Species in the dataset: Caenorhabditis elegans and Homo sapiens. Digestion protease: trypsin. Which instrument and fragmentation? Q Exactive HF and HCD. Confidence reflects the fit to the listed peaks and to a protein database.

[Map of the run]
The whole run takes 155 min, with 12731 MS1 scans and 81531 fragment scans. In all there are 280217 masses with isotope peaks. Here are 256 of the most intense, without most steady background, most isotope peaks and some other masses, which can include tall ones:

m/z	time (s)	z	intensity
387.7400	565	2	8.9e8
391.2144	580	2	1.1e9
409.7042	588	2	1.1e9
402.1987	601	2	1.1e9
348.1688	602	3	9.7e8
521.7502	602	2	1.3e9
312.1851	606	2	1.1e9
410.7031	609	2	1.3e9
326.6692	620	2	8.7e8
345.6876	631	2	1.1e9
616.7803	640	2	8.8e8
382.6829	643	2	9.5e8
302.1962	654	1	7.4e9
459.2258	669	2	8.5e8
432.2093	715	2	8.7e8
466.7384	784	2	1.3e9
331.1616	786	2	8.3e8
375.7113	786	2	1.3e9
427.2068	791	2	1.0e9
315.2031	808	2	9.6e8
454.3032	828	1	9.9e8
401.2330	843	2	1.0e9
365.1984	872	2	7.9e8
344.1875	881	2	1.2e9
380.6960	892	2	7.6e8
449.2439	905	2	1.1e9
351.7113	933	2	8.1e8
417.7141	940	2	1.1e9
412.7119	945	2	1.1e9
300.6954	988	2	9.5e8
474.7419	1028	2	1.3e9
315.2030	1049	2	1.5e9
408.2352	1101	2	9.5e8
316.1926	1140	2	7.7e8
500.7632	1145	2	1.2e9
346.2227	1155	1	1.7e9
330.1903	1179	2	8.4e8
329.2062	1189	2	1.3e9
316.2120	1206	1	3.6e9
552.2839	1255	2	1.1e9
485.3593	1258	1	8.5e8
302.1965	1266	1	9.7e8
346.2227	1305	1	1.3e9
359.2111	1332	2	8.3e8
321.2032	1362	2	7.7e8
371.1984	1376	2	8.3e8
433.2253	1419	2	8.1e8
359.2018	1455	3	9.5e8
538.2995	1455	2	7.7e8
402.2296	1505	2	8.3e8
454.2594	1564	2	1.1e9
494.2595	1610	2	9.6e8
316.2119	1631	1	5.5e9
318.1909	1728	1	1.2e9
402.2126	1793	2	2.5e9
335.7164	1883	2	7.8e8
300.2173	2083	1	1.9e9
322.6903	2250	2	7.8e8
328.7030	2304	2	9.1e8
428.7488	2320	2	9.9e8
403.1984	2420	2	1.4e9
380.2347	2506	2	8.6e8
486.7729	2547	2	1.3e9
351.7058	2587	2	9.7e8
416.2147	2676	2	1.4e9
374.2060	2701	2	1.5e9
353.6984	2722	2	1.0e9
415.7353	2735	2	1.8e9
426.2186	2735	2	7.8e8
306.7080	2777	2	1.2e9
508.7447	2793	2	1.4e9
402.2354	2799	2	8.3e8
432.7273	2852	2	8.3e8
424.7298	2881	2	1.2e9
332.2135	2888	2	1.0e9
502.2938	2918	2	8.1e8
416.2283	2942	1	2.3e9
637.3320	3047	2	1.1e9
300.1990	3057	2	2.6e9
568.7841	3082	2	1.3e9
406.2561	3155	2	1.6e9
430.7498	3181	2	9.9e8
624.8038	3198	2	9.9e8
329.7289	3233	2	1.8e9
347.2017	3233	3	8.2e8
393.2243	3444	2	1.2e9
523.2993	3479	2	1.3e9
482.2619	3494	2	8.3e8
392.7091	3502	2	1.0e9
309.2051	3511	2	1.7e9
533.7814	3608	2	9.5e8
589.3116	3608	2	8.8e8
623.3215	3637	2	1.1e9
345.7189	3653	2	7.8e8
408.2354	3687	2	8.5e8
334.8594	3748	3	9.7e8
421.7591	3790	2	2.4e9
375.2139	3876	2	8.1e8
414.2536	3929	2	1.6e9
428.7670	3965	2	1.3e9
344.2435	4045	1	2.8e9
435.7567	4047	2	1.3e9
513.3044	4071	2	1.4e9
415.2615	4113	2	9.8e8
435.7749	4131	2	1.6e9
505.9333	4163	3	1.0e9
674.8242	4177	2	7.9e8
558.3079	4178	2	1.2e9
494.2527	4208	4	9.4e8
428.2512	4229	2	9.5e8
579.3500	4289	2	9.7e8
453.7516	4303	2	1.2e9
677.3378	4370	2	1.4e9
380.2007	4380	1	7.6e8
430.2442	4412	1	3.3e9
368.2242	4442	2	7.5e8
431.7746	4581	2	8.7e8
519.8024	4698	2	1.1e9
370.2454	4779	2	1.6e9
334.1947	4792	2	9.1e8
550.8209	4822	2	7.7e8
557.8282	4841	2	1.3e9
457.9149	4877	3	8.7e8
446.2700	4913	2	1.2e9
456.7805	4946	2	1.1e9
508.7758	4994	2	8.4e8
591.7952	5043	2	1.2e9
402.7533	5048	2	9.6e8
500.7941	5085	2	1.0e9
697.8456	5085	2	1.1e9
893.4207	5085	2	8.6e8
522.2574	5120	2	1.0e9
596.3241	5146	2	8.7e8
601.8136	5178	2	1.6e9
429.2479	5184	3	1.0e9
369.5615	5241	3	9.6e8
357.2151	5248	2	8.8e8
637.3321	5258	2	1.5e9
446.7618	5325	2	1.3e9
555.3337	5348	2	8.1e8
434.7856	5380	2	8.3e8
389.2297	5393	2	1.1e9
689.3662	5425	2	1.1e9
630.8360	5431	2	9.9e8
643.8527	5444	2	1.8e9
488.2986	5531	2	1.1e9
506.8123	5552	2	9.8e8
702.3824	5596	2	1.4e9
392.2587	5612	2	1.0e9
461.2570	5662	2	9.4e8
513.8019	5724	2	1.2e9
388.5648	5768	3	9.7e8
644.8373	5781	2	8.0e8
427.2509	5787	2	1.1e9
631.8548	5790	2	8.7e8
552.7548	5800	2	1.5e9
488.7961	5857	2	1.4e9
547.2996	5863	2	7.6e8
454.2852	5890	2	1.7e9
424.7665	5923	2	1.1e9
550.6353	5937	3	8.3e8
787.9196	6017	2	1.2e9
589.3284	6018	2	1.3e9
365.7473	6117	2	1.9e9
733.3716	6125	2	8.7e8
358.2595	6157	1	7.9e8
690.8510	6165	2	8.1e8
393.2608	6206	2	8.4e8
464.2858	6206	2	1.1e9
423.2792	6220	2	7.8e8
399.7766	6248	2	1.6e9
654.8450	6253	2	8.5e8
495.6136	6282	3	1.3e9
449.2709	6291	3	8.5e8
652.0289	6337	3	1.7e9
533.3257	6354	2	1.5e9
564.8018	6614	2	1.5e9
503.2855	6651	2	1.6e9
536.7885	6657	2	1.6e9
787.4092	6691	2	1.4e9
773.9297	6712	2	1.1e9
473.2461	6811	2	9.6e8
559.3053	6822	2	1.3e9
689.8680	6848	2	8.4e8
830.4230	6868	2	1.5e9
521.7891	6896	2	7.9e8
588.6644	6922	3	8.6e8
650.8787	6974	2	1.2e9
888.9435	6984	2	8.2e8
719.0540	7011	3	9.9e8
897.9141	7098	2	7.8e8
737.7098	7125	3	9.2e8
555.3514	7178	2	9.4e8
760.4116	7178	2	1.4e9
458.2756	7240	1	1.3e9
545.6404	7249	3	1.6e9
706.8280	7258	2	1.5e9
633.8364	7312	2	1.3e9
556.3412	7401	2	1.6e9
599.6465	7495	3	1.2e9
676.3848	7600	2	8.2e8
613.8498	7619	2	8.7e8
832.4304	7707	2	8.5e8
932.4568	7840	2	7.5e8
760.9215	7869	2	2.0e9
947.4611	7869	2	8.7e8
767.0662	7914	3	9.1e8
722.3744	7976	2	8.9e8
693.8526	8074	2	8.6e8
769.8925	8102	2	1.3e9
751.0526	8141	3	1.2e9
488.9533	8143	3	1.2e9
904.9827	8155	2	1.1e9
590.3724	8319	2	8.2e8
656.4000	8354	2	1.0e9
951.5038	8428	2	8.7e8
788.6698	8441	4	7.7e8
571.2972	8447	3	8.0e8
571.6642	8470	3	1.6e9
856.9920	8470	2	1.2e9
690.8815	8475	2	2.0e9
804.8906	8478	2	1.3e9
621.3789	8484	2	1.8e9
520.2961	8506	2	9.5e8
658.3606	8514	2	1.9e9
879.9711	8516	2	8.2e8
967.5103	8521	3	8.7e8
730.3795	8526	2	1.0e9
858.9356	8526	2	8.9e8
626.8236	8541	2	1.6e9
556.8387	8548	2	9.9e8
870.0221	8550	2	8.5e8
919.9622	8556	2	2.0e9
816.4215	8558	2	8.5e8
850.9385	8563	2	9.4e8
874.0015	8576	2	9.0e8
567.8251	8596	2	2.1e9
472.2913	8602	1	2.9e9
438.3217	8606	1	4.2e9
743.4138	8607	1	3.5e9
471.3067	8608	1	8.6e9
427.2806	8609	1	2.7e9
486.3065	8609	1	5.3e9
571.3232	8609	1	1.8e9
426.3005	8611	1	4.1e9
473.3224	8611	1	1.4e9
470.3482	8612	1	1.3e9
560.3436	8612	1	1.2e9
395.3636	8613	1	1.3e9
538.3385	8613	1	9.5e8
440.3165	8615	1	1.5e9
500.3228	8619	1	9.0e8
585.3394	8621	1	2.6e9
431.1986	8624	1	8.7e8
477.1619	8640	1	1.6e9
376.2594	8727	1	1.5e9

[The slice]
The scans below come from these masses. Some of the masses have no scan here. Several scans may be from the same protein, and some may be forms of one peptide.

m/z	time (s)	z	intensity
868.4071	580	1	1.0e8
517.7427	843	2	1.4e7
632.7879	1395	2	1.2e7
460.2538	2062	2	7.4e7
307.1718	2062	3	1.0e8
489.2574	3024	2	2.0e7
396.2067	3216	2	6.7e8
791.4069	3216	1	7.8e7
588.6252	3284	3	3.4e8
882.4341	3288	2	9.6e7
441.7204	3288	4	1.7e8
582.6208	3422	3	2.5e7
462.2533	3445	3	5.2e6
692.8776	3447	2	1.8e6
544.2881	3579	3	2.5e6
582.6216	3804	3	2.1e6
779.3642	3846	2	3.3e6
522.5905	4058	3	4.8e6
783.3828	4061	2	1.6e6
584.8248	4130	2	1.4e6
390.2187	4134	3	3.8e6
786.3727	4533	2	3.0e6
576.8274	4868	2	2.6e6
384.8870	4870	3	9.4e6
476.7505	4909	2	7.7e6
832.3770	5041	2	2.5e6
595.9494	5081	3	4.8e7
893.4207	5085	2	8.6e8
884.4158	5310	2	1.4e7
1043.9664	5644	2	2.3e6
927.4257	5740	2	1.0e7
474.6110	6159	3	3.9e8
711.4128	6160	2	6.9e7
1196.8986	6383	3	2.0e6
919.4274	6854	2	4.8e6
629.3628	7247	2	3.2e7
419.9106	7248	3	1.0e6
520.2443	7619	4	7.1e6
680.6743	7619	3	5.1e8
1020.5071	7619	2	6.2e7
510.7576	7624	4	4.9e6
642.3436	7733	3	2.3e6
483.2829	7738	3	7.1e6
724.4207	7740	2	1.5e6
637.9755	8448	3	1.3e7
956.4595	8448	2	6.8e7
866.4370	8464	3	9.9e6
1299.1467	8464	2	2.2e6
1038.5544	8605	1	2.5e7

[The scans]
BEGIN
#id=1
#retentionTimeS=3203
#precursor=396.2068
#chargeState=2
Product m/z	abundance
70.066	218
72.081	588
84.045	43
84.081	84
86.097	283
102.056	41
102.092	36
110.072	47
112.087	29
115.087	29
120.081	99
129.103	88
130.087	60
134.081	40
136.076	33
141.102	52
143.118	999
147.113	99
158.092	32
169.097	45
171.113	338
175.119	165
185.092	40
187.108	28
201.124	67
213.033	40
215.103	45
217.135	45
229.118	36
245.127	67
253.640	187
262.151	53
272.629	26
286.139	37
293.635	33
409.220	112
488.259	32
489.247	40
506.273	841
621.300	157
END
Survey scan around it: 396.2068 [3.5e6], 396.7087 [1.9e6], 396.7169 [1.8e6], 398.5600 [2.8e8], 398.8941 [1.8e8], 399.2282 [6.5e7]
Peak identities: y1 +R 175.119, y2 +S 262.151, y3 +F 409.220, y4 +P 506.273, y4²⁺ 253.640, y5 +D 621.300, b2 +AV 171.113, b3 +D 286.139, y1-NH3 158.092, y2-NH3 245.127, y4-H2O 488.259, y4-NH3 489.247, a2 143.118, internal-VD-CO 187.108, internal-VD 215.103, P immonium 70.066, V immonium 72.081, R-NH3 immonium 112.087, F immonium 120.081
Top hit: AVDPFSR - strong, 95%
Source protein: Small ribosomal subunit protein eS1 (rps-3A, P48154)

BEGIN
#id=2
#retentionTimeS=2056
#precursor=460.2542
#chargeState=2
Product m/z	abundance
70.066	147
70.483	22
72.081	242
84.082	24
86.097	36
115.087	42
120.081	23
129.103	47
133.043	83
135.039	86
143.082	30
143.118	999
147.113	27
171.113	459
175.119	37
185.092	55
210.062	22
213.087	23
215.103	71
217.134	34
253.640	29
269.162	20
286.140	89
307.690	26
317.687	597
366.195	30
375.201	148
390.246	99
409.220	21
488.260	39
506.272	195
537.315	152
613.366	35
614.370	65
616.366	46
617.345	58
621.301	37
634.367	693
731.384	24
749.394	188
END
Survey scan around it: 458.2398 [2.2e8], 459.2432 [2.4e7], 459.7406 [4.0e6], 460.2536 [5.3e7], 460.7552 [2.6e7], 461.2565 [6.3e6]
Relative to scan 1, the neutral mass is about 128.09 Da heavier. Shared peaks include that scan's b2 and b3. Moved by the same mass, divided by the ion's charge: scan 1's y2 to 390.246 (y3 here), y3 to 537.315 (y4 here), y4 to 634.367 (y5 here), y4²⁺ to 317.687 (y5²⁺ here), y5 to 749.394 (y6 here).
Peak identities: y1 +K 147.113, y3 +SR 390.246, y4 +F 537.315, y4²⁺ 269.162, y5 +P 634.367, y5²⁺ 317.687, y6 +D 749.394, y6²⁺ 375.201, b2 +AV 171.113, b3 +D 286.140, y1-H2O 129.103, y5-NH3 617.345, y6-H2O 731.384, y6-H2O²⁺ 366.195, a2 143.118, internal-DP-CO 185.092, internal-DP 213.087, internal-VD 215.103, internal-PFSR 488.260, P immonium 70.066, V immonium 72.081, K-NH3 immonium 84.082, F immonium 120.081
Top hit: AVDPFSRK - very strong, 98%
Source protein: Small ribosomal subunit protein eS1 (rps-3A, P48154)

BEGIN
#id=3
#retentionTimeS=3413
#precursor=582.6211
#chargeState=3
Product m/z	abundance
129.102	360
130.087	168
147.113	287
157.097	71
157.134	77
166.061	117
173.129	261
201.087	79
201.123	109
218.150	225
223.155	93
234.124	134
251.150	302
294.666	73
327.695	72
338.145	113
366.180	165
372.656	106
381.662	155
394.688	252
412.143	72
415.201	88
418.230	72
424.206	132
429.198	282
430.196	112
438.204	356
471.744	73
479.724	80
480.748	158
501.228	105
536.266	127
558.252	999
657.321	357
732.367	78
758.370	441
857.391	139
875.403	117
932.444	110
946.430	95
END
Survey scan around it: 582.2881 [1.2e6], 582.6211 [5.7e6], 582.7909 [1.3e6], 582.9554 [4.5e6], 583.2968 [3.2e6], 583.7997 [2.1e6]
Peak identities: y1 +K 147.113, y4 +D[Dehydrated]GE 430.196, y5 +A 501.228, y6 +G 558.252, y7 +V 657.321, y8 +T 758.370, b2 +LH 251.150, b3 +D 366.180, b7²⁺ 394.688, b8 +S 875.403, b8²⁺ 438.204, y1-H2O 129.102, y1-NH3 130.087, b8-H2O 857.391, b8-H2O²⁺ 429.198, b10-H2O²⁺ 536.266, a2 223.155, internal-VG 157.097, internal-SI-CO 173.129, internal-SI 201.123
Top hit: LHDLHGDSITVGAD[Dehydrated]GEK - moderate, 80%; or LHDLHGDSITVGADGE[Dehydrated]K - very weak, 10%
Positional isomers that this scan does not fully resolve.
Source protein: Small ribosomal subunit protein eS1 (rps-3A, P48154)

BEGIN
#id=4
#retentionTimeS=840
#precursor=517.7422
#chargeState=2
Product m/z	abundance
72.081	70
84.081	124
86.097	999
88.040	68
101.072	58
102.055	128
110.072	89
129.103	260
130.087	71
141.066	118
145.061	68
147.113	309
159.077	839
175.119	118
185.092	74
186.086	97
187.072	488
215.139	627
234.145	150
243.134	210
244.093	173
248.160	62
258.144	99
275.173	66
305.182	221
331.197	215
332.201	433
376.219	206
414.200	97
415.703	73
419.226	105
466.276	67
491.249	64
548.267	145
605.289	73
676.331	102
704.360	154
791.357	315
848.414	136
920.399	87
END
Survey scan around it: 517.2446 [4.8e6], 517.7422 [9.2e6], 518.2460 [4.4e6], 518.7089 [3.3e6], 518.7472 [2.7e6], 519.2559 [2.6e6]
Peak identities: y1 +K 147.113, y2 +S 234.145, y3 +A 305.182, y4 +N 419.226, y5 +E 548.267, y7 +GV 704.360, y9 +GS 848.414, b2 +DA 187.072, b3 +G 244.093, y1-H2O 129.103, y1-NH3 130.087, y9-H2O²⁺ 415.703, a1 88.040, a2 159.077, internal-VENA 414.200, V immonium 72.081, K-NH3 immonium 84.081, E immonium 102.055
Top hit: DAGSGVENASK - very strong, 99%
Source protein: Very long-chain specific acyl-CoA dehydrogenase, mitochondrial (acdh-12, Q19057)

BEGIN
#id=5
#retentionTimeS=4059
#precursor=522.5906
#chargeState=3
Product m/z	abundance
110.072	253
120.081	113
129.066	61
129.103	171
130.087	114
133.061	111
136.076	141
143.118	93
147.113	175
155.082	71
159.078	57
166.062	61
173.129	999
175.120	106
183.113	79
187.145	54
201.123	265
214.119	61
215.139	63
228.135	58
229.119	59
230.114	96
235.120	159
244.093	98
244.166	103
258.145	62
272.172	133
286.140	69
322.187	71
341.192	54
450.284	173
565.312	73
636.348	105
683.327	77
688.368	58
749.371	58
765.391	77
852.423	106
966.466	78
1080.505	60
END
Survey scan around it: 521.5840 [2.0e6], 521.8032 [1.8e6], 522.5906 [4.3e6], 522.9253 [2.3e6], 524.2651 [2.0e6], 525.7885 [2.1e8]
Peak identities: y1 +K 147.113, y3 +FR 450.284, y4 +D 565.312, y5 +A 636.348, y6 +E 765.391, y7 +S 852.423, y8 +N 966.466, y9 +N 1080.505, y12²⁺ +GDL 683.327, b2 +SL 201.123, b3 +G 258.145, y1-H2O 129.103, y1-NH3 130.087, b2-H2O 183.113, a2 173.129, internal-LN 228.135, internal-DL 229.119, internal-LGD 286.140, F immonium 120.081
Top hit: SLGDLNNSEADFRK - very strong, 99%
Source protein: Small ribosomal subunit protein eS1 (rps-3A, P48154)

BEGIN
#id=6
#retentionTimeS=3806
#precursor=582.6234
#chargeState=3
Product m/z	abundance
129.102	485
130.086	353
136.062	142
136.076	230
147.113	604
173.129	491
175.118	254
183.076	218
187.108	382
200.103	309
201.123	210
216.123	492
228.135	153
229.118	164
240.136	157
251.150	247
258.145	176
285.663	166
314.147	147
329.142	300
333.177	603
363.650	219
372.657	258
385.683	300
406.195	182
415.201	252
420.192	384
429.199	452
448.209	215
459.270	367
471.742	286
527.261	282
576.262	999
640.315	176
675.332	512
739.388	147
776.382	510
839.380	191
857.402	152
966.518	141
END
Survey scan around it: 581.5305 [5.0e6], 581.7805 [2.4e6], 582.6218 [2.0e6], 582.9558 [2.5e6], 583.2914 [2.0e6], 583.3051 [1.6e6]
Peak identities: y1 +K 147.113, y3 +GE 333.177, y4 +D 448.209, y6 +GA 576.262, y7 +V 675.332, y8 +T 776.382, b2 +LH 251.150, b7²⁺ 385.683, b8²⁺ +S 429.199, y1-H2O 129.102, y1-NH3 130.086, y2-H2O 258.145, b8-H2O 839.380, b8-H2O²⁺ 420.192, b10-H2O²⁺ 527.261, internal-SI-CO 173.129, internal-SI 201.123, internal-VGA 228.135
Top hit: LHD[Dehydrated]LHGDSITVGADGEK - weak, 45%; or LHDLHGD[Dehydrated]SITVGADGEK - weak, 40%
Positional isomers that this scan does not fully resolve.
Source protein: Small ribosomal subunit protein eS1 (rps-3A, P48154)

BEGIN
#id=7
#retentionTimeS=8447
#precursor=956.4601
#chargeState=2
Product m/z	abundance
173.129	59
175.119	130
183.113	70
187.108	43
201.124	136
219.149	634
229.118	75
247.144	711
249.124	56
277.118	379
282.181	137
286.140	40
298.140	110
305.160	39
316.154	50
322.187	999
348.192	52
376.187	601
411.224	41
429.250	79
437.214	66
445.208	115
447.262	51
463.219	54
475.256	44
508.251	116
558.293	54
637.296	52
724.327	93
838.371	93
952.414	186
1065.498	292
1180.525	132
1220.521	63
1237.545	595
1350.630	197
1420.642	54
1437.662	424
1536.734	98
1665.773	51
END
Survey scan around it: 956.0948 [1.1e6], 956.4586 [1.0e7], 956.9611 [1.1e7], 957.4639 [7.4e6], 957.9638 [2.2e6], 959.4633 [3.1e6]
Peak identities: y1 +R 175.119, y2 +F 322.187, y3 +D 437.214, y4 +A 508.251, y5 +E 637.296, y6 +S 724.327, y7 +N 838.371, y8 +N 952.414, y9 +L 1065.498, y10 +D 1180.525, y11 +G 1237.545, y12 +L 1350.630, y13 +S 1437.662, y14 +V 1536.734, y15 +E 1665.773, b2 +VF 247.144, b3 +E 376.187, b4 +V 475.256, y2-NH3 305.160, y11-NH3 1220.521, y13-NH3 1420.642, a2 219.149, a3 348.192, a4 447.262, internal-SL-CO 173.129, internal-SL-H2O 183.113, internal-VS 187.108, internal-SL 201.124, internal-EV 229.118, internal-FE-CO 249.124, internal-FE 277.118, internal-LGD 286.140, internal-FEVS 463.219
Top hit: VFEVSLGDLNNSEADFR - very strong, 99%
Source protein: Small ribosomal subunit protein eS1 (rps-3A, P48154)

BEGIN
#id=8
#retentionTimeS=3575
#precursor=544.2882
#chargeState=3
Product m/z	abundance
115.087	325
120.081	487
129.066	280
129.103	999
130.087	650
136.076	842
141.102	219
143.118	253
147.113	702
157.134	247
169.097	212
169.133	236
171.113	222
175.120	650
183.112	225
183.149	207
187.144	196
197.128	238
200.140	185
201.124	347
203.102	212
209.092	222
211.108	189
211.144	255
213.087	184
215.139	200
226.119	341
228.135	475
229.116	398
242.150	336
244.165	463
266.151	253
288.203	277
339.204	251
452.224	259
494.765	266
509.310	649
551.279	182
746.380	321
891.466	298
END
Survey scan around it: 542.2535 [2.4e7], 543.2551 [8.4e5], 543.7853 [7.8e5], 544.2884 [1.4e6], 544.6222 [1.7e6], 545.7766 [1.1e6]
Peak identities: y1 +K 147.113, y2 +P 244.165, y5 +PPA 509.310, y1-H2O 129.103, y1-NH3 130.087, b2-H2O 209.092, b5-H2O 551.279, internal-APP 266.151, internal-PLQ 339.204
Top hit: EPLQTQPQEAPPAPK - weak, 60%
Source protein: Aminopeptidase-like protein AC3.5 (AC3.5, Q17405), if the peptide is right

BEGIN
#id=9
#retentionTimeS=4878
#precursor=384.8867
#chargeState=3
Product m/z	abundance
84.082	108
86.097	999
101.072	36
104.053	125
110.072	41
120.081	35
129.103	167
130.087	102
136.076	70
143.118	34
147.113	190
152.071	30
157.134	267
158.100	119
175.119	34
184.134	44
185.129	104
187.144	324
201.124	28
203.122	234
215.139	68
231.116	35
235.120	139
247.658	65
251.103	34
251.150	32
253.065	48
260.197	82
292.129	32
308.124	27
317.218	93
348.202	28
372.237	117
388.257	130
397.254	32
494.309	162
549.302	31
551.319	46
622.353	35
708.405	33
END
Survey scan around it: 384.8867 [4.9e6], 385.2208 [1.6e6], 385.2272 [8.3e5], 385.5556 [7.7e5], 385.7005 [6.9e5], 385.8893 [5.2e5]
Peak identities: y1 +K 147.113, y2 +I 260.197, y3 +H 397.254, y4 +P 494.309, y4²⁺ 247.658, y6 +VD 708.405, b2 +MV 231.116, y1-H2O 129.103, y1-NH3 130.087, a2 203.122, internal-TI-CO 187.144, internal-VT 201.124, internal-TI 215.139, internal-PH 235.120, internal-HI 251.150, internal-PHI 348.202, K-NH3 immonium 84.082, L/I immonium 86.097, M immonium 104.053, H immonium 110.072
Top hit: MVTIVDPHIK - very strong, 99%
Source protein: Glucosidase II subunit alpha (aagr-3, Q9U3F8)

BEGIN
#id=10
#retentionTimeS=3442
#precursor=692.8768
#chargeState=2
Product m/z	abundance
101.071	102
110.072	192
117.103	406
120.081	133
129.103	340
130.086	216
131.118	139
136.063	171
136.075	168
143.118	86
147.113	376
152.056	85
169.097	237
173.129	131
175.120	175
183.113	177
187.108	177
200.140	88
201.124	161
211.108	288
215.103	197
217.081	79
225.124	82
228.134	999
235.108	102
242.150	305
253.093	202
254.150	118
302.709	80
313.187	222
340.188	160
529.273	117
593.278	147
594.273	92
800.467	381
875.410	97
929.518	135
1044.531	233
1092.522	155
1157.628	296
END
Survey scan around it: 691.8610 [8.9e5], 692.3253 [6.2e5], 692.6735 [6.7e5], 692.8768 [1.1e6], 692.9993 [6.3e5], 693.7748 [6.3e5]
Peak identities: y1 +K 147.113, y7 800.467, y8 +E 929.518, y9 +D 1044.531, y10 +I 1157.628, b2 +VQ 228.134, y1-H2O 129.103, y1-NH3 130.086, b2-NH3 211.108, a2 200.140, Q immonium 101.071
Top hit: VQIDEPESAIRK - strong, 90%
Source protein: Glucosidase II subunit alpha (aagr-3, Q9U3F8)

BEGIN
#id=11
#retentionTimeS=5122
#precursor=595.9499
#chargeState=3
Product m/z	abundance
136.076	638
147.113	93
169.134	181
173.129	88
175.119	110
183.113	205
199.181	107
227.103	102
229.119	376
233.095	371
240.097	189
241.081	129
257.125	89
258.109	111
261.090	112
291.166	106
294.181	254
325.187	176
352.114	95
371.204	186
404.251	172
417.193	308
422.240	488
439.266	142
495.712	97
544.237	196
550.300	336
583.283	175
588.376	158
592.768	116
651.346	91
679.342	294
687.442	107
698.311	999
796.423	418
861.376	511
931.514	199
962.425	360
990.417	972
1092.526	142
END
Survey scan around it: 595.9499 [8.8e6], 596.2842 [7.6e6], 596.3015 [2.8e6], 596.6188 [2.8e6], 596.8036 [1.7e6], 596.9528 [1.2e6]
Peak identities: y7 796.423, b3 +VDR 371.204, b5 +PD 583.283, b6 +D 698.311, b7 +Y 861.376, b8 +E 990.417, b8²⁺ 495.712, b9²⁺ +P 544.237, b10²⁺ +P 592.768, y2-H2O 229.119, a8 962.425, internal-EP 227.103, internal-QE-H2O 240.097, internal-QQ 257.125, internal-QE 258.109, internal-PPV 294.181, internal-PVQ 325.187, internal-PPVQ 422.240, internal-PPVQQ 550.300, internal-PPVQQE 679.342, Y immonium 136.076
Top hit: VDRPDDYEPPVQQEV - very strong, 99%
Source protein: Small ribosomal subunit protein eS1 (rps-3A, P48154)

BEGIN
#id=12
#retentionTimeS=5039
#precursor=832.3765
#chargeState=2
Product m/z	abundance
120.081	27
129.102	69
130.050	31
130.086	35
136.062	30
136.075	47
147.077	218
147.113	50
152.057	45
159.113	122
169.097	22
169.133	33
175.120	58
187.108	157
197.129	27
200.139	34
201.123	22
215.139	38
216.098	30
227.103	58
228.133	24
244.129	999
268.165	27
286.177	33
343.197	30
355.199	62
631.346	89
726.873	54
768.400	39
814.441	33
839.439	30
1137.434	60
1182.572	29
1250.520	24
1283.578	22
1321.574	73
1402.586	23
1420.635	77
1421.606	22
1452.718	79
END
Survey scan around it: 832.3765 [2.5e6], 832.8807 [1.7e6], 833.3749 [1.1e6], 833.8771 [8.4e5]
Peak identities: y1 +Q 147.077, y2 +P 244.129, y3 +V 343.197, b10 1137.434, b11 +L 1250.520, b13 +AV 1420.635, y1-NH3 130.050, y2-NH3 227.103, internal-VP-CO 169.133, internal-VP 197.129, internal-AVP 268.165, Y immonium 136.075
Top hit: KEGDDGNYEELAVPQ - strong, 90%
Source protein: Uncharacterized protein (CELE_F36H12.4, O76717)

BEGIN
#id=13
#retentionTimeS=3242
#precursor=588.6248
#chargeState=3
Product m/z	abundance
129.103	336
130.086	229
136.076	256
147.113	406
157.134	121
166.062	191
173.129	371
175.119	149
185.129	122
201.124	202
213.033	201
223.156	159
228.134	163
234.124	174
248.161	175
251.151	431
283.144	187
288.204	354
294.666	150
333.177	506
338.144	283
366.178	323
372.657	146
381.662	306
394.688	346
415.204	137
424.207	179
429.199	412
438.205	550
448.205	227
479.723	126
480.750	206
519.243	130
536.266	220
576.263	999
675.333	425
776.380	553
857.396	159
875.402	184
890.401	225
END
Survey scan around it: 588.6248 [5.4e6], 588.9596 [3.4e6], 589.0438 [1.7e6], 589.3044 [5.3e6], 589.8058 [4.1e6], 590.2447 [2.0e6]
Peak identities: y1 +K 147.113, y3 +GE 333.177, y4 +D 448.205, y5 +A 519.243, y6 +G 576.263, y7 +V 675.333, y8 +T 776.380, b2 +LH 251.151, b3 +D 366.178, b7²⁺ 394.688, b8 +S 875.402, b8²⁺ 438.205, y1-H2O 129.103, y1-NH3 130.086, b8-H2O 857.396, b8-H2O²⁺ 429.199, b10-H2O²⁺ 536.266, a2 223.156, internal-SI-CO 173.129, internal-SI 201.124, internal-VGA 228.134
Top hit: LHDLHGDSITVGADGEK - very strong, 99%
Source protein: Small ribosomal subunit protein eS1 (rps-3A, P48154)

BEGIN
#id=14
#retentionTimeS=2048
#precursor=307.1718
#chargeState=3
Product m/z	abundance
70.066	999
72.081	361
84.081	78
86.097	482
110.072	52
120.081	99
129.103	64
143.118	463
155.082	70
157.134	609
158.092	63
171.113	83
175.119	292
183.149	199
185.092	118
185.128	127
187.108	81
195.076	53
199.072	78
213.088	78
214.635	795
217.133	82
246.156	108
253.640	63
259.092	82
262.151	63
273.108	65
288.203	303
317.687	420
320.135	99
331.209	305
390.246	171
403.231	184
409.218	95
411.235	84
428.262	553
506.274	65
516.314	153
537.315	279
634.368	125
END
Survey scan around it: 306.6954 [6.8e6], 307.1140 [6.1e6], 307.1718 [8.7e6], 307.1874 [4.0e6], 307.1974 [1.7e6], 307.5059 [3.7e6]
Same neutral mass as scan 2, at another charge and at about the same time. The peaks in common include scan 2's b2, y3, y4, y5 and y5²⁺.
Peak identities: y3 +SRK 390.246, y4 +F 537.315, y5 +P 634.368, y5²⁺ 317.687, b2 +AV 171.113, y1-H2O 129.103, a2 143.118, P immonium 70.066, V immonium 72.081, K-NH3 immonium 84.081, F immonium 120.081
Top hit: AVDPFSRK - moderate, 70%; or KAVDPFSR - very weak, 30%
Another sequence also explains some of the peaks.
Source protein: Small ribosomal subunit protein eS1 (rps-3A, P48154), if the peptide is right

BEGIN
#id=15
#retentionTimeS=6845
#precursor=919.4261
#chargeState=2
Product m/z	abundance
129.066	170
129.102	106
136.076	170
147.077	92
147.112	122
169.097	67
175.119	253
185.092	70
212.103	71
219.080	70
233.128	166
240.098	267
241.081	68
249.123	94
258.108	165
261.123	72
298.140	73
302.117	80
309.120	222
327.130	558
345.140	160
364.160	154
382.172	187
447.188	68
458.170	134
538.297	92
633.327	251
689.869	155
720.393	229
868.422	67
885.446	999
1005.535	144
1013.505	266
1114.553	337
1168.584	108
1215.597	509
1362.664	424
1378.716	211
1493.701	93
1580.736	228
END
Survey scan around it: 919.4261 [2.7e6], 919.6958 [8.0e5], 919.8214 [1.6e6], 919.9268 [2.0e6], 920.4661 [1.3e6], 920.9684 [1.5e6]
Peak identities: y1 +R 175.119, y4 +SYL 538.297, y7 +PSY 885.446, y8 +Q 1013.505, y9 +T 1114.553, y10 +T 1215.597, y11 +F 1362.664, y12 +M 1493.701, y13 +S 1580.736, b2 +EQ 258.108, b3 +S 345.140, y7-NH3 868.422, b2-H2O 240.098, b2-NH3 241.081, b3-H2O 327.130, b4-H2O 458.170, internal-PS 185.092, internal-SM 219.080, internal-FT 249.123, Y immonium 136.076
Top hit: EQSMFTTQPSYSYLR - very strong, 99%
Source protein: Aminopeptidase-like protein AC3.5 (AC3.5, Q17405)

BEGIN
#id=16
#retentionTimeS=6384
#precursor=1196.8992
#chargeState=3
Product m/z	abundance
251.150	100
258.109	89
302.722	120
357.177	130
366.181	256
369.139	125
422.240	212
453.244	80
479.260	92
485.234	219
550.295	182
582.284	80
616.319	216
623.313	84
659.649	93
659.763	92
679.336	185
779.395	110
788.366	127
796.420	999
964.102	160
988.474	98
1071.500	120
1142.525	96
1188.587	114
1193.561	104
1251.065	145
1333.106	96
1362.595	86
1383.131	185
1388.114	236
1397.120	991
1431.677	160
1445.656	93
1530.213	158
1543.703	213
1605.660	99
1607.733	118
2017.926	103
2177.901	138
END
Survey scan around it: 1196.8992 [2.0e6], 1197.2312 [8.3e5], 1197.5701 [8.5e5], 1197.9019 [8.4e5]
Relative to scan 11, the neutral mass is about 1802.85 Da heavier. Recurring here: scan 11's y7. Moved by the same mass, divided by the ion's charge: scan 11's b8²⁺ to 1397.120 (b25²⁺ here), b9²⁺ to 1445.656 (b26²⁺ here).
Peak identities: y7 796.420, b2 +LH 251.150, b3 +D 366.181, b4 +L 479.260, b5 +H 616.319, b7 +GD 788.366, b9 +SI 988.474, b11 +TV 1188.587, b12²⁺ +G 623.313, b14 +AD 1431.677, b19 2017.926, b22²⁺ +RPD 1193.561, b23²⁺ +D 1251.065, b25²⁺ +YE 1397.120, b26²⁺ +P 1445.656, b28²⁺ +PV 1543.703, b29²⁺ +Q 1607.733, y3-H2O 357.177, y4-H2O 485.234, y7-NH3 779.395, y9-NH3 1071.500, b25-H2O²⁺ 1388.114, internal-QE 258.109, internal-PPVQ 422.240, internal-PVQQ 453.244, internal-PPVQQ 550.295, internal-PVQQE 582.284, internal-PPVQQE 679.336
Top hit: LHDLHGDSITVGADGEK[Carboxymethyl]VDRPDDYEPPVQQEV - moderate, 65%
Source protein: Small ribosomal subunit protein eS1 (rps-3A, P48154), if the peptide is right

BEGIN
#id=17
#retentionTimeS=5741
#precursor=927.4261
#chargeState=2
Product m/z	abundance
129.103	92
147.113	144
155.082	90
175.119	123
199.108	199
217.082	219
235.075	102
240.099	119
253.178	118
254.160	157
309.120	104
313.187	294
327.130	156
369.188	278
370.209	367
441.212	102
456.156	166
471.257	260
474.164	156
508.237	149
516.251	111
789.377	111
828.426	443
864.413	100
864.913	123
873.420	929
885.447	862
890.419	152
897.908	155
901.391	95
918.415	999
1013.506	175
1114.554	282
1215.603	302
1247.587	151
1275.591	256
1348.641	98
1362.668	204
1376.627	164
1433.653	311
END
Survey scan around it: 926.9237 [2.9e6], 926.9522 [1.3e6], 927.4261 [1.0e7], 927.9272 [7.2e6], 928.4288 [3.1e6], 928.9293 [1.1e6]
Compared with scan 15, the neutral mass is about 16.00 Da heavier. The peaks in common include that scan's y1, y7, y8, y9, y10 and y11.
Peak identities: y1 +R 175.119, y7 885.447, y8 +Q 1013.506, y9 +T 1114.554, y10 +T 1215.603, y11 +F 1362.668, b2-H2O 240.099, b3-H2O 327.130, b4-H2O 474.164, parent-H2O²⁺ 918.415
Top hit: EQSM[Oxidation]FTTQPSYSYLR - strong, 90%
Source protein: Aminopeptidase-like protein AC3.5 (AC3.5, Q17405)

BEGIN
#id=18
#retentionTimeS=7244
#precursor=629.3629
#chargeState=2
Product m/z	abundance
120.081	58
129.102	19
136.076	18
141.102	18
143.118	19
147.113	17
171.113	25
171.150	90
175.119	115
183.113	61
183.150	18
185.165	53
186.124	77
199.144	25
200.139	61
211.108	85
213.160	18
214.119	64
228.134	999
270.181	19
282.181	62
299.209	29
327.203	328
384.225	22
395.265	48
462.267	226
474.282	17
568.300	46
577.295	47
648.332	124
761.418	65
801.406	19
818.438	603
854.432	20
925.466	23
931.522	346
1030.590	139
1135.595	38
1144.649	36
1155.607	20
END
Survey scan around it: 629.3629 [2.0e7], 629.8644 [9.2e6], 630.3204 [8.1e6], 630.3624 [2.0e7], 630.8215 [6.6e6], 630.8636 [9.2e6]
Peak identities: y1 +R 175.119, y4 +STV 462.267, y5 +D 577.295, y6 +A 648.332, y7 +L 761.418, y8 +G 818.438, y9 +I 931.522, y10 +V 1030.590, b2 +IN 228.134, b3 +V 327.203, y8-NH3 801.406, b2-NH3 211.108, a2 200.139, a3 299.209, internal-IG-CO 143.118, internal-IG 171.113, internal-VI-CO 185.165, internal-NV-CO 186.124, internal-VI 213.160, internal-NV 214.119, internal-VIG 270.181, internal-NVIG 384.225
Top hit: INVIGLADSTVR - very strong, 99%
Source protein: Glucosidase II subunit alpha (aagr-3, Q9U3F8)

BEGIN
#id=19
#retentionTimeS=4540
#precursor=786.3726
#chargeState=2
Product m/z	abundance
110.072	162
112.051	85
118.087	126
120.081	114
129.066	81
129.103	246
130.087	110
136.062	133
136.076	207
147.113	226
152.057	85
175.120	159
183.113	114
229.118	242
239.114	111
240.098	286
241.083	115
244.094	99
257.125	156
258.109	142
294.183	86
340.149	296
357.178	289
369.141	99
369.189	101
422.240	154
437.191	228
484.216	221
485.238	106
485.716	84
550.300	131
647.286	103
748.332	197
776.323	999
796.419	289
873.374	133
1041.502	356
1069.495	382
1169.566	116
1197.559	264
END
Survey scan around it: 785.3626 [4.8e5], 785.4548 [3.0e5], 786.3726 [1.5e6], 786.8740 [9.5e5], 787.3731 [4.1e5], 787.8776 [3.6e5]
Relative to scan 11, the neutral mass is about 214.10 Da lighter. Shared peaks include scan 11's y7. Moved by the same mass, divided by the ion's charge: scan 11's b5 to 369.189 (b3 here), b6 to 484.216 (b4 here), b7 to 647.286 (b5 here), b8 to 776.323 (b6 here), b9²⁺ to 437.191 (b7²⁺ here).
Peak identities: y1 +V 118.087, y7 796.419, b3 +RPD 369.189, b4 +D 484.216, b5 +Y 647.286, b6 +E 776.323, b7 +P 873.374, b7²⁺ 437.191, b8²⁺ +P 485.716, b9 +V 1069.495, b10 +Q 1197.559, y2-H2O 229.118, y3-H2O 357.178, y4-H2O 485.238, a6 748.332, a9 1041.502, a10 1169.566, internal-QE-H2O 240.098, internal-QQ 257.125, internal-QE 258.109, internal-PPV 294.183, internal-PPVQ 422.240, internal-PPVQQ 550.300, Y immonium 136.076
Top hit: RPDDYEPPVQQEV - very strong, 99%
Source protein: Small ribosomal subunit protein eS1 (rps-3A, P48154)

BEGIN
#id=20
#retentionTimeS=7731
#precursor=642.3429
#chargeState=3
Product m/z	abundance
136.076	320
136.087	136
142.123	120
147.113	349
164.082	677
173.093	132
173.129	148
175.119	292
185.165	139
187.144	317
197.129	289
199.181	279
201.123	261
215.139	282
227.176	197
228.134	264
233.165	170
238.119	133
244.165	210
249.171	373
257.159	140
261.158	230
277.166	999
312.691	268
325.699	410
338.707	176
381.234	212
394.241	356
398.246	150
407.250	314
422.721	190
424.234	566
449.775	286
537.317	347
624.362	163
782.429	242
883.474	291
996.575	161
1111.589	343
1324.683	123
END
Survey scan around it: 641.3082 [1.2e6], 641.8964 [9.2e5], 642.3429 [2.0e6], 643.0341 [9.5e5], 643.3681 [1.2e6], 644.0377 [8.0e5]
Peak identities: y1 +R 175.119, y4²⁺ +QHL 277.166, y5 +A 624.362, y7 +SA 782.429, y8 +T 883.474, y9 +L 996.575, y10 +D 1111.589, y12 +NV 1324.683, b2 +LT 215.139, y3-H2O 407.250, b2-H2O 197.129, a2 187.144
Top hit: LTADSINVDLTSAAQHLR - very strong, 99%
Source protein: Fem-3 mRNA-binding factor 1 (fbf-1, Q9N5M6)

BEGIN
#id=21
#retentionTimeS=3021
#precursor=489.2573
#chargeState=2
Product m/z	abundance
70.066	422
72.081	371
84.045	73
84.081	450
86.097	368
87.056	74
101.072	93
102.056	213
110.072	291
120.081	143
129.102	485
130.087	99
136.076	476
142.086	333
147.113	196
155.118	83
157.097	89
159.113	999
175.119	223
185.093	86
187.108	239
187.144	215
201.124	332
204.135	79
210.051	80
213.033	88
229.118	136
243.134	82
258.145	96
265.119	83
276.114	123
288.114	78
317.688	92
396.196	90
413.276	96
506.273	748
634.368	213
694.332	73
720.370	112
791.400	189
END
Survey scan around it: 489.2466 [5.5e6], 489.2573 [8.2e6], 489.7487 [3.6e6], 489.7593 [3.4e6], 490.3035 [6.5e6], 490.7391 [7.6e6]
Peak identities: y1 +R 175.119, y4 +PFS 506.273, y6 +VD 720.370, y7 +A 791.400, b2 +K[Carboxymethyl]A 258.145, a1 159.113, P immonium 70.066, V immonium 72.081, F immonium 120.081
Top hit: K[Carboxymethyl]AVDPFSR - moderate, 75%
Source protein: Small ribosomal subunit protein eS1 (rps-3A, P48154), if the peptide is right

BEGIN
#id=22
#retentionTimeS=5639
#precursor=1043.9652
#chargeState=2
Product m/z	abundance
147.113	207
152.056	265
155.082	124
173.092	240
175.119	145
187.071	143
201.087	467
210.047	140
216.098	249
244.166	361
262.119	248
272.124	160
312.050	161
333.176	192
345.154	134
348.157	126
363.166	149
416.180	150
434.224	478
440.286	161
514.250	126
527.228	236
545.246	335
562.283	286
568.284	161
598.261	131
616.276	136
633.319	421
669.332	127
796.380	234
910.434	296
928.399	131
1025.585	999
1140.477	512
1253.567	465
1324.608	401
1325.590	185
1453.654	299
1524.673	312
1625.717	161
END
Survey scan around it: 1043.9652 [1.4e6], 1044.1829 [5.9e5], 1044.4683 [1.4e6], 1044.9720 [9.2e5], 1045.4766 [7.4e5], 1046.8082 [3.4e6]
Peak identities: y1 +K 147.113, y3 +GE 333.176, y4 +T 434.224, y5 +Q 562.283, y6 +A 633.319, y7 +Y 796.380, y8 +N 910.434, y10 +DD 1140.477, y11 +L 1253.567, y12 +A 1324.608, y13 +E 1453.654, y14 +A 1524.673, y15 +T 1625.717, b2 +EA 201.087, b3 +F 348.157, b6-H2O 616.276, a2 173.092, internal-GE 187.071, internal-NT 216.098, internal-FN 262.119, internal-AEA 272.124, internal-FNT-H2O 345.154, internal-FNT 363.166, internal-NTAE 416.180
Top hit: EAFNTAEALDDNYAQTGEK - very strong, 99%
Source protein: Monoglyceride lipase faah-4 (faah-4, Q9U217)

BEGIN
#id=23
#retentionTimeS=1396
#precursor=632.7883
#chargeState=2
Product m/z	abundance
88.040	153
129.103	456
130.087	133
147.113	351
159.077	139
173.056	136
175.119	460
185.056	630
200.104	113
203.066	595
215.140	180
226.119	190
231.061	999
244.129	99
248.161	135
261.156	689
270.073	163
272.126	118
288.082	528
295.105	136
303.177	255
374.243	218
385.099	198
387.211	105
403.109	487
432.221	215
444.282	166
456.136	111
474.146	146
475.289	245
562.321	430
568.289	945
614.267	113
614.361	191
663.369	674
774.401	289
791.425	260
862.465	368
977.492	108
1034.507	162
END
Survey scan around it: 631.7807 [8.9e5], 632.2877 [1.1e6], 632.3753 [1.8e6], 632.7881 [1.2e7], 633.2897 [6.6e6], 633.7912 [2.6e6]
Peak identities: y1 +K 147.113, y2 +N 261.156, y3 +L 374.243, y4 +T 475.289, y5 +S 562.321, y6 +T 663.369, y7 +Q 791.425, y8 +A 862.465, y9 +D 977.492, y10 +G 1034.507, b2 +DD 231.061, b3 +G 288.082, b4 +D 403.109, b5 +A 474.146, y1-H2O 129.103, y1-NH3 130.087, y2-NH3 244.129, y7-NH3 774.401, y7-H2O²⁺ 387.211, b3-H2O 270.073, b4-H2O 385.099, b5-H2O 456.136, a1 88.040, a2 203.066, internal-DG 173.056, internal-AQ 200.104, internal-TL 215.140
Top hit: DDGDAQTSTLNK - very strong, 99%
Source protein: Aminopeptidase-like protein AC3.5 (AC3.5, Q17405)

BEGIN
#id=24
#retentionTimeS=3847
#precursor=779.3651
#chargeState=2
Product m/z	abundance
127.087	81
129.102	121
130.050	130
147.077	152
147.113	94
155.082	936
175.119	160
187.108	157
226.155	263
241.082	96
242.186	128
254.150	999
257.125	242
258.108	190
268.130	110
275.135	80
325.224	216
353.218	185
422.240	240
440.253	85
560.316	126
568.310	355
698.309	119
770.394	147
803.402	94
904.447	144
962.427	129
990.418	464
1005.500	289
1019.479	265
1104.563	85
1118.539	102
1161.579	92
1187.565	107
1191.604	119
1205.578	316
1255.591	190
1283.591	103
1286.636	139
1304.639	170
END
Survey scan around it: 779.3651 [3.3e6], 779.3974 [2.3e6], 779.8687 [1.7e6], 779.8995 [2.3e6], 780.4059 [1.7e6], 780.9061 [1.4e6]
Against scan 11, this peptide measures about 228.11 Da lighter. The peaks in common include scan 11's b6 and b8. Moved by the same mass: scan 11's y7 to 568.310 (y5 here).
Peak identities: y1 +Q 147.077, y2 +Q 275.135, y5 +PPV 568.310, b6 698.309, b8 +YE 990.418, b11 +PPV 1283.591, y1-NH3 130.050, y2-H2O 257.125, y2-NH3 258.108, a2 187.108, a8 962.427, a11 1255.591, internal-PPVQ 422.240
Top hit: VDRPDDYEPPVQQ - strong, 90%
Source protein: Small ribosomal subunit protein eS1 (rps-3A, P48154)

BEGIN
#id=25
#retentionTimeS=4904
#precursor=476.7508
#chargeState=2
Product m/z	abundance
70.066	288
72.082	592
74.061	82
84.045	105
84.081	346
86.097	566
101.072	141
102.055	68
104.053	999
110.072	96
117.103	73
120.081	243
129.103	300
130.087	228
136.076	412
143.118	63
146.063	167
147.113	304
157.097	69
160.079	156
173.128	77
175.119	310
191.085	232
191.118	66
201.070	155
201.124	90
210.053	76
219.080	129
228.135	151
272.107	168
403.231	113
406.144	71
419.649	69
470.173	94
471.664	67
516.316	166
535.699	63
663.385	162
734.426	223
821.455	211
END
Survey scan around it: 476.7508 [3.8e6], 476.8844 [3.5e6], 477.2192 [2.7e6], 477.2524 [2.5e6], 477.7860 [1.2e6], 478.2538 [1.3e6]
Peak identities: y1 +R 175.119, y3 +VE 403.231, y4 +I 516.316, y5 +F 663.385, y6 +A 734.426, y7 +S 821.455, b2 +MS 219.080, b2-H2O 201.070, b3-H2O 272.107, a2 191.085, V immonium 72.082, E-H2O immonium 84.045, L/I immonium 86.097, E immonium 102.055, M immonium 104.053, F immonium 120.081
Top hit: MSAFIVER - very strong, 99%
Source protein: Very long-chain specific acyl-CoA dehydrogenase, mitochondrial (acdh-12, Q19057)

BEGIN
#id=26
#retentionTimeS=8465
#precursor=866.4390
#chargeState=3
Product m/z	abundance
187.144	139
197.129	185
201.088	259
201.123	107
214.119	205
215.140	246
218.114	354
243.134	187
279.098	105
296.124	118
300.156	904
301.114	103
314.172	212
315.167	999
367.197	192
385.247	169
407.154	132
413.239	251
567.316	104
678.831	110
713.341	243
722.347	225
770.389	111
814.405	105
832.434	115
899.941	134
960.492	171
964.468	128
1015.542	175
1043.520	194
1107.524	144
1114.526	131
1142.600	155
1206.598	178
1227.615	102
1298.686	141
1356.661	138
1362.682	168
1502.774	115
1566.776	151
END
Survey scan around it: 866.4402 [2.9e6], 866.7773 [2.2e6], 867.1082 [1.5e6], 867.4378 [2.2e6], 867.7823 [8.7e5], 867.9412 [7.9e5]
Peak identities: y3 +GYK 367.197, y5 +SI 567.316, y7 +HQ 832.434, y9 +GA 960.492, y10 +M[Oxidation] 1107.524, y11 +V 1206.598, y13 +GV 1362.682, y15 +GF 1566.776, y20²⁺ 1043.520, b3 +VAE 300.156, b4 +I 413.239, y11-CH4SO 1142.600, y13-CH4SO 1298.686, y15-CH4SO 1502.774, a4 385.247, internal-AEI 314.172, internal-GAYD 407.154
Top hit: VAEIVGAYDLGFGVVM[Oxidation]GAHQSIGYK - strong, 90%
Source protein: Very long-chain specific acyl-CoA dehydrogenase, mitochondrial (acdh-12, Q19057)

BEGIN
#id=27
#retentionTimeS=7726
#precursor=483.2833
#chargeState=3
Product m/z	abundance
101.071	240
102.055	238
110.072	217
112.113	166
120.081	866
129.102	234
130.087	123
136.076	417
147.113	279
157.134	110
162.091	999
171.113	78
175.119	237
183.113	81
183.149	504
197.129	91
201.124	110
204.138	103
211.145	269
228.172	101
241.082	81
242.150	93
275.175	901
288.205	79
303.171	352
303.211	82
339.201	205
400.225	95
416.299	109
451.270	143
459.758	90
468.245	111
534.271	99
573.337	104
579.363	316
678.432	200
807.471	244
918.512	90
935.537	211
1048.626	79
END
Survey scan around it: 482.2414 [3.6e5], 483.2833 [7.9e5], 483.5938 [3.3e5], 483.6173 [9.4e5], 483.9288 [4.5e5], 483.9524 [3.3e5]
Peak identities: y1 +K 147.113, y2 +R 303.211, y3 +I 416.299, y4 +Y 579.363, y5 +V 678.432, y6 +E 807.471, y7 +Q 935.537, y8 +L 1048.626, y9²⁺ +P 573.337, b2 +[Delta:H(2)C(2)]-LY 303.171, b3 +P 400.225, y1-H2O 129.102, y1-NH3 130.087, y7-NH3 918.512, y7-NH3²⁺ 459.758, a1 112.113, a2 275.175, internal-PL-CO 183.149, internal-PL 211.145, internal-LQ 242.150, internal-PLQ 339.201, internal-PLQE 468.245, Q immonium 101.071, E immonium 102.055, Y immonium 136.076
Top hit: [Delta:H(2)C(2)]-LYPLQEVYIRK - strong, 85%
Source protein: Small ribosomal subunit protein eS1 (rps-3A, P48154)

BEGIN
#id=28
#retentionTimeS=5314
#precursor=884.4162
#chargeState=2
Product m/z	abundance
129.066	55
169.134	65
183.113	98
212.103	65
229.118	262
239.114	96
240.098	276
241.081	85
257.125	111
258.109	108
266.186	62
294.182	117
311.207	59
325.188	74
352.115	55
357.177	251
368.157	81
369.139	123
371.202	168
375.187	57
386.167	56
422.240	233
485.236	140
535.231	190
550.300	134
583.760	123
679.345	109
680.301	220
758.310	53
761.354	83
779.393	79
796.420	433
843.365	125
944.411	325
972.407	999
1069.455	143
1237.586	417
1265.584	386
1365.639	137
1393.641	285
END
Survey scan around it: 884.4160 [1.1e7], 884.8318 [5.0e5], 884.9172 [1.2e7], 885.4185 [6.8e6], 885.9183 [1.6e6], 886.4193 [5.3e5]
Peak identities: y3 +QEV 375.187, y7 796.420, b3 +VDR 371.202, b6 +PD[Dehydrated]D 680.301, b7 +Y 843.365, b8 +E 972.407, b9 +P 1069.455, b9²⁺ 535.231, b10²⁺ +P 583.760, b11 +V 1265.584, b12 +Q 1393.641, b13²⁺ +Q 761.354, y2-H2O 229.118, y3-H2O 357.177, y4-H2O 485.236, y7-NH3 779.393, a8 944.411, a11 1237.586, a12 1365.639, internal-QE-H2O 240.098, internal-QQ 257.125, internal-QE 258.109, internal-PPV 294.182, internal-PVQ 325.188, internal-QQE-H2O 368.157, internal-QQE 386.167, internal-PPVQ 422.240, internal-PPVQQ 550.300, internal-PPVQQE 679.345
Top hit: VDRPD[Dehydrated]DYEPPVQQEV - weak, 40%; or VDRPDD[Dehydrated]YEPPVQQEV - weak, 40%
Positional isomers that this scan does not fully resolve.
Source protein: Small ribosomal subunit protein eS1 (rps-3A, P48154)

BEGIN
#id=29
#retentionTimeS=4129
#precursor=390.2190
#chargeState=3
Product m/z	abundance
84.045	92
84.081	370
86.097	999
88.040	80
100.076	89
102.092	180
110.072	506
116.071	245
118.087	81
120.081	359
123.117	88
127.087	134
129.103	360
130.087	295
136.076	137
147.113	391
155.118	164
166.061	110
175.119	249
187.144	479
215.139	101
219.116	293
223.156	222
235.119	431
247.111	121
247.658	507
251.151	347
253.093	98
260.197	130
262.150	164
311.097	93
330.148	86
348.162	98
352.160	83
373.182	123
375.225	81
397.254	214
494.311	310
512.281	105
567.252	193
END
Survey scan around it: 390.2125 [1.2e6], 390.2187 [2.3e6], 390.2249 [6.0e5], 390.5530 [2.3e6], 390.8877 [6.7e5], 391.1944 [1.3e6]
Against scan 9, the neutral mass is about 16.00 Da heavier. Shared peaks include scan 9's y1, y2, y3, y4 and y4²⁺. Shifted by that mass: that scan's b2 to 247.111.
Peak identities: y1 +K 147.113, y2 +I 260.197, y3 +H 397.254, y4 +P 494.311, y4²⁺ 247.658, b2 +M[Oxidation]V 247.111, b3 +T 348.162, y1-H2O 129.103, y1-NH3 130.087, b3-H2O 330.148, a2 219.116, internal-TI-CO 187.144, internal-TI 215.139, internal-HI-CO 223.156, internal-PH 235.119, internal-HI 251.151, K-NH3 immonium 84.081, L/I immonium 86.097, D immonium 88.040, H immonium 110.072
Top hit: M[Oxidation]VTIVDPHIK - very strong, 99%
Source protein: Glucosidase II subunit alpha (aagr-3, Q9U3F8)

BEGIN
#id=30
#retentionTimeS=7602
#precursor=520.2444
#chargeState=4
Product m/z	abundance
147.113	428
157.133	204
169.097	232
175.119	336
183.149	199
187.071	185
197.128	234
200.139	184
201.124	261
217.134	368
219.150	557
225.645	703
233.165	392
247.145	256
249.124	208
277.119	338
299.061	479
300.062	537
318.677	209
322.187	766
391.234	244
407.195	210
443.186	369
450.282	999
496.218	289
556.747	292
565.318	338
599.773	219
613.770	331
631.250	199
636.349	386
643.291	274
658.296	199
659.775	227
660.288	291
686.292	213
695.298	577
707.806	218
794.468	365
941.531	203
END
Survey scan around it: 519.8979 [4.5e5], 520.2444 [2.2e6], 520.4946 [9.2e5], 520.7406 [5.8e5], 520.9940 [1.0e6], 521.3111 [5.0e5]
Peak identities: y1 +K 147.113, y3 +FR 450.282, y3²⁺ 225.645, y4 +D 565.318, y5 +A 636.349, y5²⁺ 318.677, b2 +VF 247.145, y3-NH3²⁺ 217.134, a2 219.150
Top hit: VFEVSLGDLNNSEADFRK with a calcium ion in place of two protons (+37.947 Da); the site is not settled - weak, 40%
Source protein: Small ribosomal subunit protein eS1 (rps-3A, P48154), if the peptide is right

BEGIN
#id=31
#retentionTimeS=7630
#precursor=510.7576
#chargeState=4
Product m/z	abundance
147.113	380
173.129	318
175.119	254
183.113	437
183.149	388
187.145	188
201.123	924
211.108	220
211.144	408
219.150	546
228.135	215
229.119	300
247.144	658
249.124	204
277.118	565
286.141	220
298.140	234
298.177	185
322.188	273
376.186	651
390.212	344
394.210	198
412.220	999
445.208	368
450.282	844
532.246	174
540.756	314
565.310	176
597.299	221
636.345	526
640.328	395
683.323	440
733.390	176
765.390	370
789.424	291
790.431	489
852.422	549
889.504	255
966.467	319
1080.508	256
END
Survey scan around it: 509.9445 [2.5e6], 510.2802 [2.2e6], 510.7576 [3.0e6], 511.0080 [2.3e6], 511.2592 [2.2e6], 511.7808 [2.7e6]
Compared with scan 7, this peptide measures about 128.10 Da heavier. Recurring here: scan 7's b2 and b3. Shifted by that mass: scan 7's y2 to 450.282 (y3 here), y3 to 565.310 (y4 here), y4 to 636.345 (y5 here), y5 to 765.390 (y6 here), y6 to 852.422 (y7 here).
Peak identities: y1 +K 147.113, y3 +FR 450.282, y4 +D 565.310, y5 +A 636.345, y6 +E 765.390, y7 +S 852.422, y8 +N 966.467, y9 +N 1080.508, y9²⁺ 540.756, y10²⁺ +L 597.299, y12²⁺ +GD 683.323, b2 +VF 247.144, b3 +E 376.186, y9-NH3²⁺ 532.246, a2 219.150, internal-SL-CO 173.129, internal-SL-H2O 183.113, internal-SL 201.123, internal-EV-H2O 211.108, internal-LN 228.135, internal-EV 229.119, internal-FE-CO 249.124, internal-FE 277.118, internal-LGD 286.141
Top hit: VFEVSLGDLNNSEADFRK - very strong, 99%
Source protein: Small ribosomal subunit protein eS1 (rps-3A, P48154)

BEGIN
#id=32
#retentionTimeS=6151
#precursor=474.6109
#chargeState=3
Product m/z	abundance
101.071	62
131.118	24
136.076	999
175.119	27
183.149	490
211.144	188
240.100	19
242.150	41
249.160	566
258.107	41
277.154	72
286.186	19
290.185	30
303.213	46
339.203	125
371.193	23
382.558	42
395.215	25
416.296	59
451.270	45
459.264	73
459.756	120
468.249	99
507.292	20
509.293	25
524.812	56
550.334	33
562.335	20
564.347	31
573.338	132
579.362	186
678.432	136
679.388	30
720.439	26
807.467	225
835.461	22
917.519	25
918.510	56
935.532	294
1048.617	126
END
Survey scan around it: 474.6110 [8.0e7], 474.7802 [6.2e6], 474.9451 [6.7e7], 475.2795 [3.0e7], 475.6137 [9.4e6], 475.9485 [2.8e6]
Relative to scan 27, the neutral mass is about 26.02 Da lighter. Shared peaks include that scan's y2, y3, y4, y5, y6, y7, y8 and y9²⁺. Shifted by that mass: scan 27's b2 to 277.154.
Peak identities: y2 +RK 303.213, y3 +I 416.296, y4 +Y 579.362, y4²⁺ 290.185, y5 +V 678.432, y6 +E 807.467, y7 +Q 935.532, y8 +L 1048.617, y8²⁺ 524.812, y9²⁺ +P 573.338, y9³⁺ 382.558, b2 +LY 277.154, y2-NH3 286.186, y4-NH3 562.335, y7-H2O 917.519, y7-NH3 918.510, y7-H2O²⁺ 459.264, y7-NH3²⁺ 459.756, a2 249.160, internal-PL-CO 183.149, internal-PL 211.144, internal-QE-H2O 240.100, internal-LQ 242.150, internal-QE 258.107, internal-PLQ 339.203, internal-LQE 371.193, internal-PLQE 468.249, Q immonium 101.071, Y immonium 136.076
Top hit: LYPLQEVYIRK - very strong, 99%
Source protein: Small ribosomal subunit protein eS1 (rps-3A, P48154)

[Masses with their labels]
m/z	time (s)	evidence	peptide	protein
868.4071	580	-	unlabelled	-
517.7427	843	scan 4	DAGSGVENASK	acdh-12
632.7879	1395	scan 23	DDGDAQTSTLNK	AC3.5
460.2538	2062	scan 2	AVDPFSRK	rps-3A
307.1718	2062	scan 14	AVDPFSRK (uncertain)	rps-3A, if the peptide is right
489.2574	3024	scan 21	K[Carboxymethyl]AVDPFSR (uncertain)	rps-3A, if the peptide is right
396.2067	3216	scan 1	AVDPFSR	rps-3A
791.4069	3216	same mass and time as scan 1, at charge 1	AVDPFSR	rps-3A
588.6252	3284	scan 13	LHDLHGDSITVGADGEK	rps-3A
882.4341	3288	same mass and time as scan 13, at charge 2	LHDLHGDSITVGADGEK	rps-3A
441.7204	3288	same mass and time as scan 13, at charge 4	LHDLHGDSITVGADGEK	rps-3A
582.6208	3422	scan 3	LHDLHGDSITVGAD[Dehydrated]GEK (site uncertain)	rps-3A
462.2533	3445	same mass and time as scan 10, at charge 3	VQIDEPESAIRK	aagr-3
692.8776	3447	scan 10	VQIDEPESAIRK	aagr-3
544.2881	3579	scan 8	EPLQTQPQEAPPAPK (uncertain)	AC3.5, if the peptide is right
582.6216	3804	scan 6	LHD[Dehydrated]LHGDSITVGADGEK (site uncertain)	rps-3A
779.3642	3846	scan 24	VDRPDDYEPPVQQ	rps-3A
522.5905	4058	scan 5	SLGDLNNSEADFRK	rps-3A
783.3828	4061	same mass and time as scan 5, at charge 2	SLGDLNNSEADFRK	rps-3A
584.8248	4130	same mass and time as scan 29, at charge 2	M[Oxidation]VTIVDPHIK	aagr-3
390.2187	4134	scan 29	M[Oxidation]VTIVDPHIK	aagr-3
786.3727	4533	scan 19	RPDDYEPPVQQEV	rps-3A
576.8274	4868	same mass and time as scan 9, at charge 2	MVTIVDPHIK	aagr-3
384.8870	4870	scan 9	MVTIVDPHIK	aagr-3
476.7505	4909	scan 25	MSAFIVER	acdh-12
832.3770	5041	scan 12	KEGDDGNYEELAVPQ	Uncharacterized protein (O76717)
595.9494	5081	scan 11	VDRPDDYEPPVQQEV	rps-3A
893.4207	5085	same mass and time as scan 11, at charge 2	VDRPDDYEPPVQQEV	rps-3A
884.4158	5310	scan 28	VDRPD[Dehydrated]DYEPPVQQEV (site uncertain)	rps-3A
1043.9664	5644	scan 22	EAFNTAEALDDNYAQTGEK	faah-4
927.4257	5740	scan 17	EQSM[Oxidation]FTTQPSYSYLR	AC3.5
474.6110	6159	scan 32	LYPLQEVYIRK	rps-3A
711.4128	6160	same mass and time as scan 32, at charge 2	LYPLQEVYIRK	rps-3A
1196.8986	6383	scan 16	LHDLHGDSITVGADGEK[Carboxymethyl]VDRPDDYEPPVQQEV (uncertain)	rps-3A, if the peptide is right
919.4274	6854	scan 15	EQSMFTTQPSYSYLR	AC3.5
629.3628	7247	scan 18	INVIGLADSTVR	aagr-3
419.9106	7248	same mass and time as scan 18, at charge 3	INVIGLADSTVR	aagr-3
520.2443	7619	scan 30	VFEVSLGDLNNSEADFRK + a calcium ion in place of two protons (+37.947 Da) (site open) (only a guess)	rps-3A, if the peptide is right
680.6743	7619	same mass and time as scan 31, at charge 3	VFEVSLGDLNNSEADFRK	rps-3A
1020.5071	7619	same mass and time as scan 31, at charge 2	VFEVSLGDLNNSEADFRK	rps-3A
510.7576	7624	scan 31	VFEVSLGDLNNSEADFRK	rps-3A
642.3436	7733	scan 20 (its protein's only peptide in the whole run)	LTADSINVDLTSAAQHLR	fbf-1 (rests on one peptide)
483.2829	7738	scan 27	[Delta:H(2)C(2)]-LYPLQEVYIRK	rps-3A
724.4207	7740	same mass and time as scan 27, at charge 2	[Delta:H(2)C(2)]-LYPLQEVYIRK	rps-3A
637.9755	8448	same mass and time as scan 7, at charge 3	VFEVSLGDLNNSEADFR	rps-3A
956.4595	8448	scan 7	VFEVSLGDLNNSEADFR	rps-3A
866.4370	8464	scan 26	VAEIVGAYDLGFGVVM[Oxidation]GAHQSIGYK	acdh-12
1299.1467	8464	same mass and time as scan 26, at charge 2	VAEIVGAYDLGFGVVM[Oxidation]GAHQSIGYK	acdh-12
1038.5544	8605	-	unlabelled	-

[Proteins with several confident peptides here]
- Scans 1, 2, 3, 5, 6, 7, 11, 13, 19, 24, 27, 28, 31 and 32: 10 peptides of Small ribosomal subunit protein eS1 (rps-3A, P48154). These scans cover residues 19-26, 64-81, 202-212 and 226-257 of its 257 residues. Scans 14, 16, 21 and 30 may belong here too.
- Scans 4, 25 and 26: 3 peptides of Very long-chain specific acyl-CoA dehydrogenase, mitochondrial (acdh-12, Q19057). These scans cover residues 132-156, 247-254 and 578-588 of its 613 residues.
- Scans 9, 10, 18 and 29: 3 peptides of Glucosidase II subunit alpha (aagr-3, Q9U3F8). These scans cover residues 76-99 and 423-432 of its 910 residues.
- Scans 15, 17 and 23: 2 peptides of Aminopeptidase-like protein AC3.5 (AC3.5, Q17405). These scans cover residues 323-337 and 374-385 of its 1090 residues. Scan 8 may belong here too.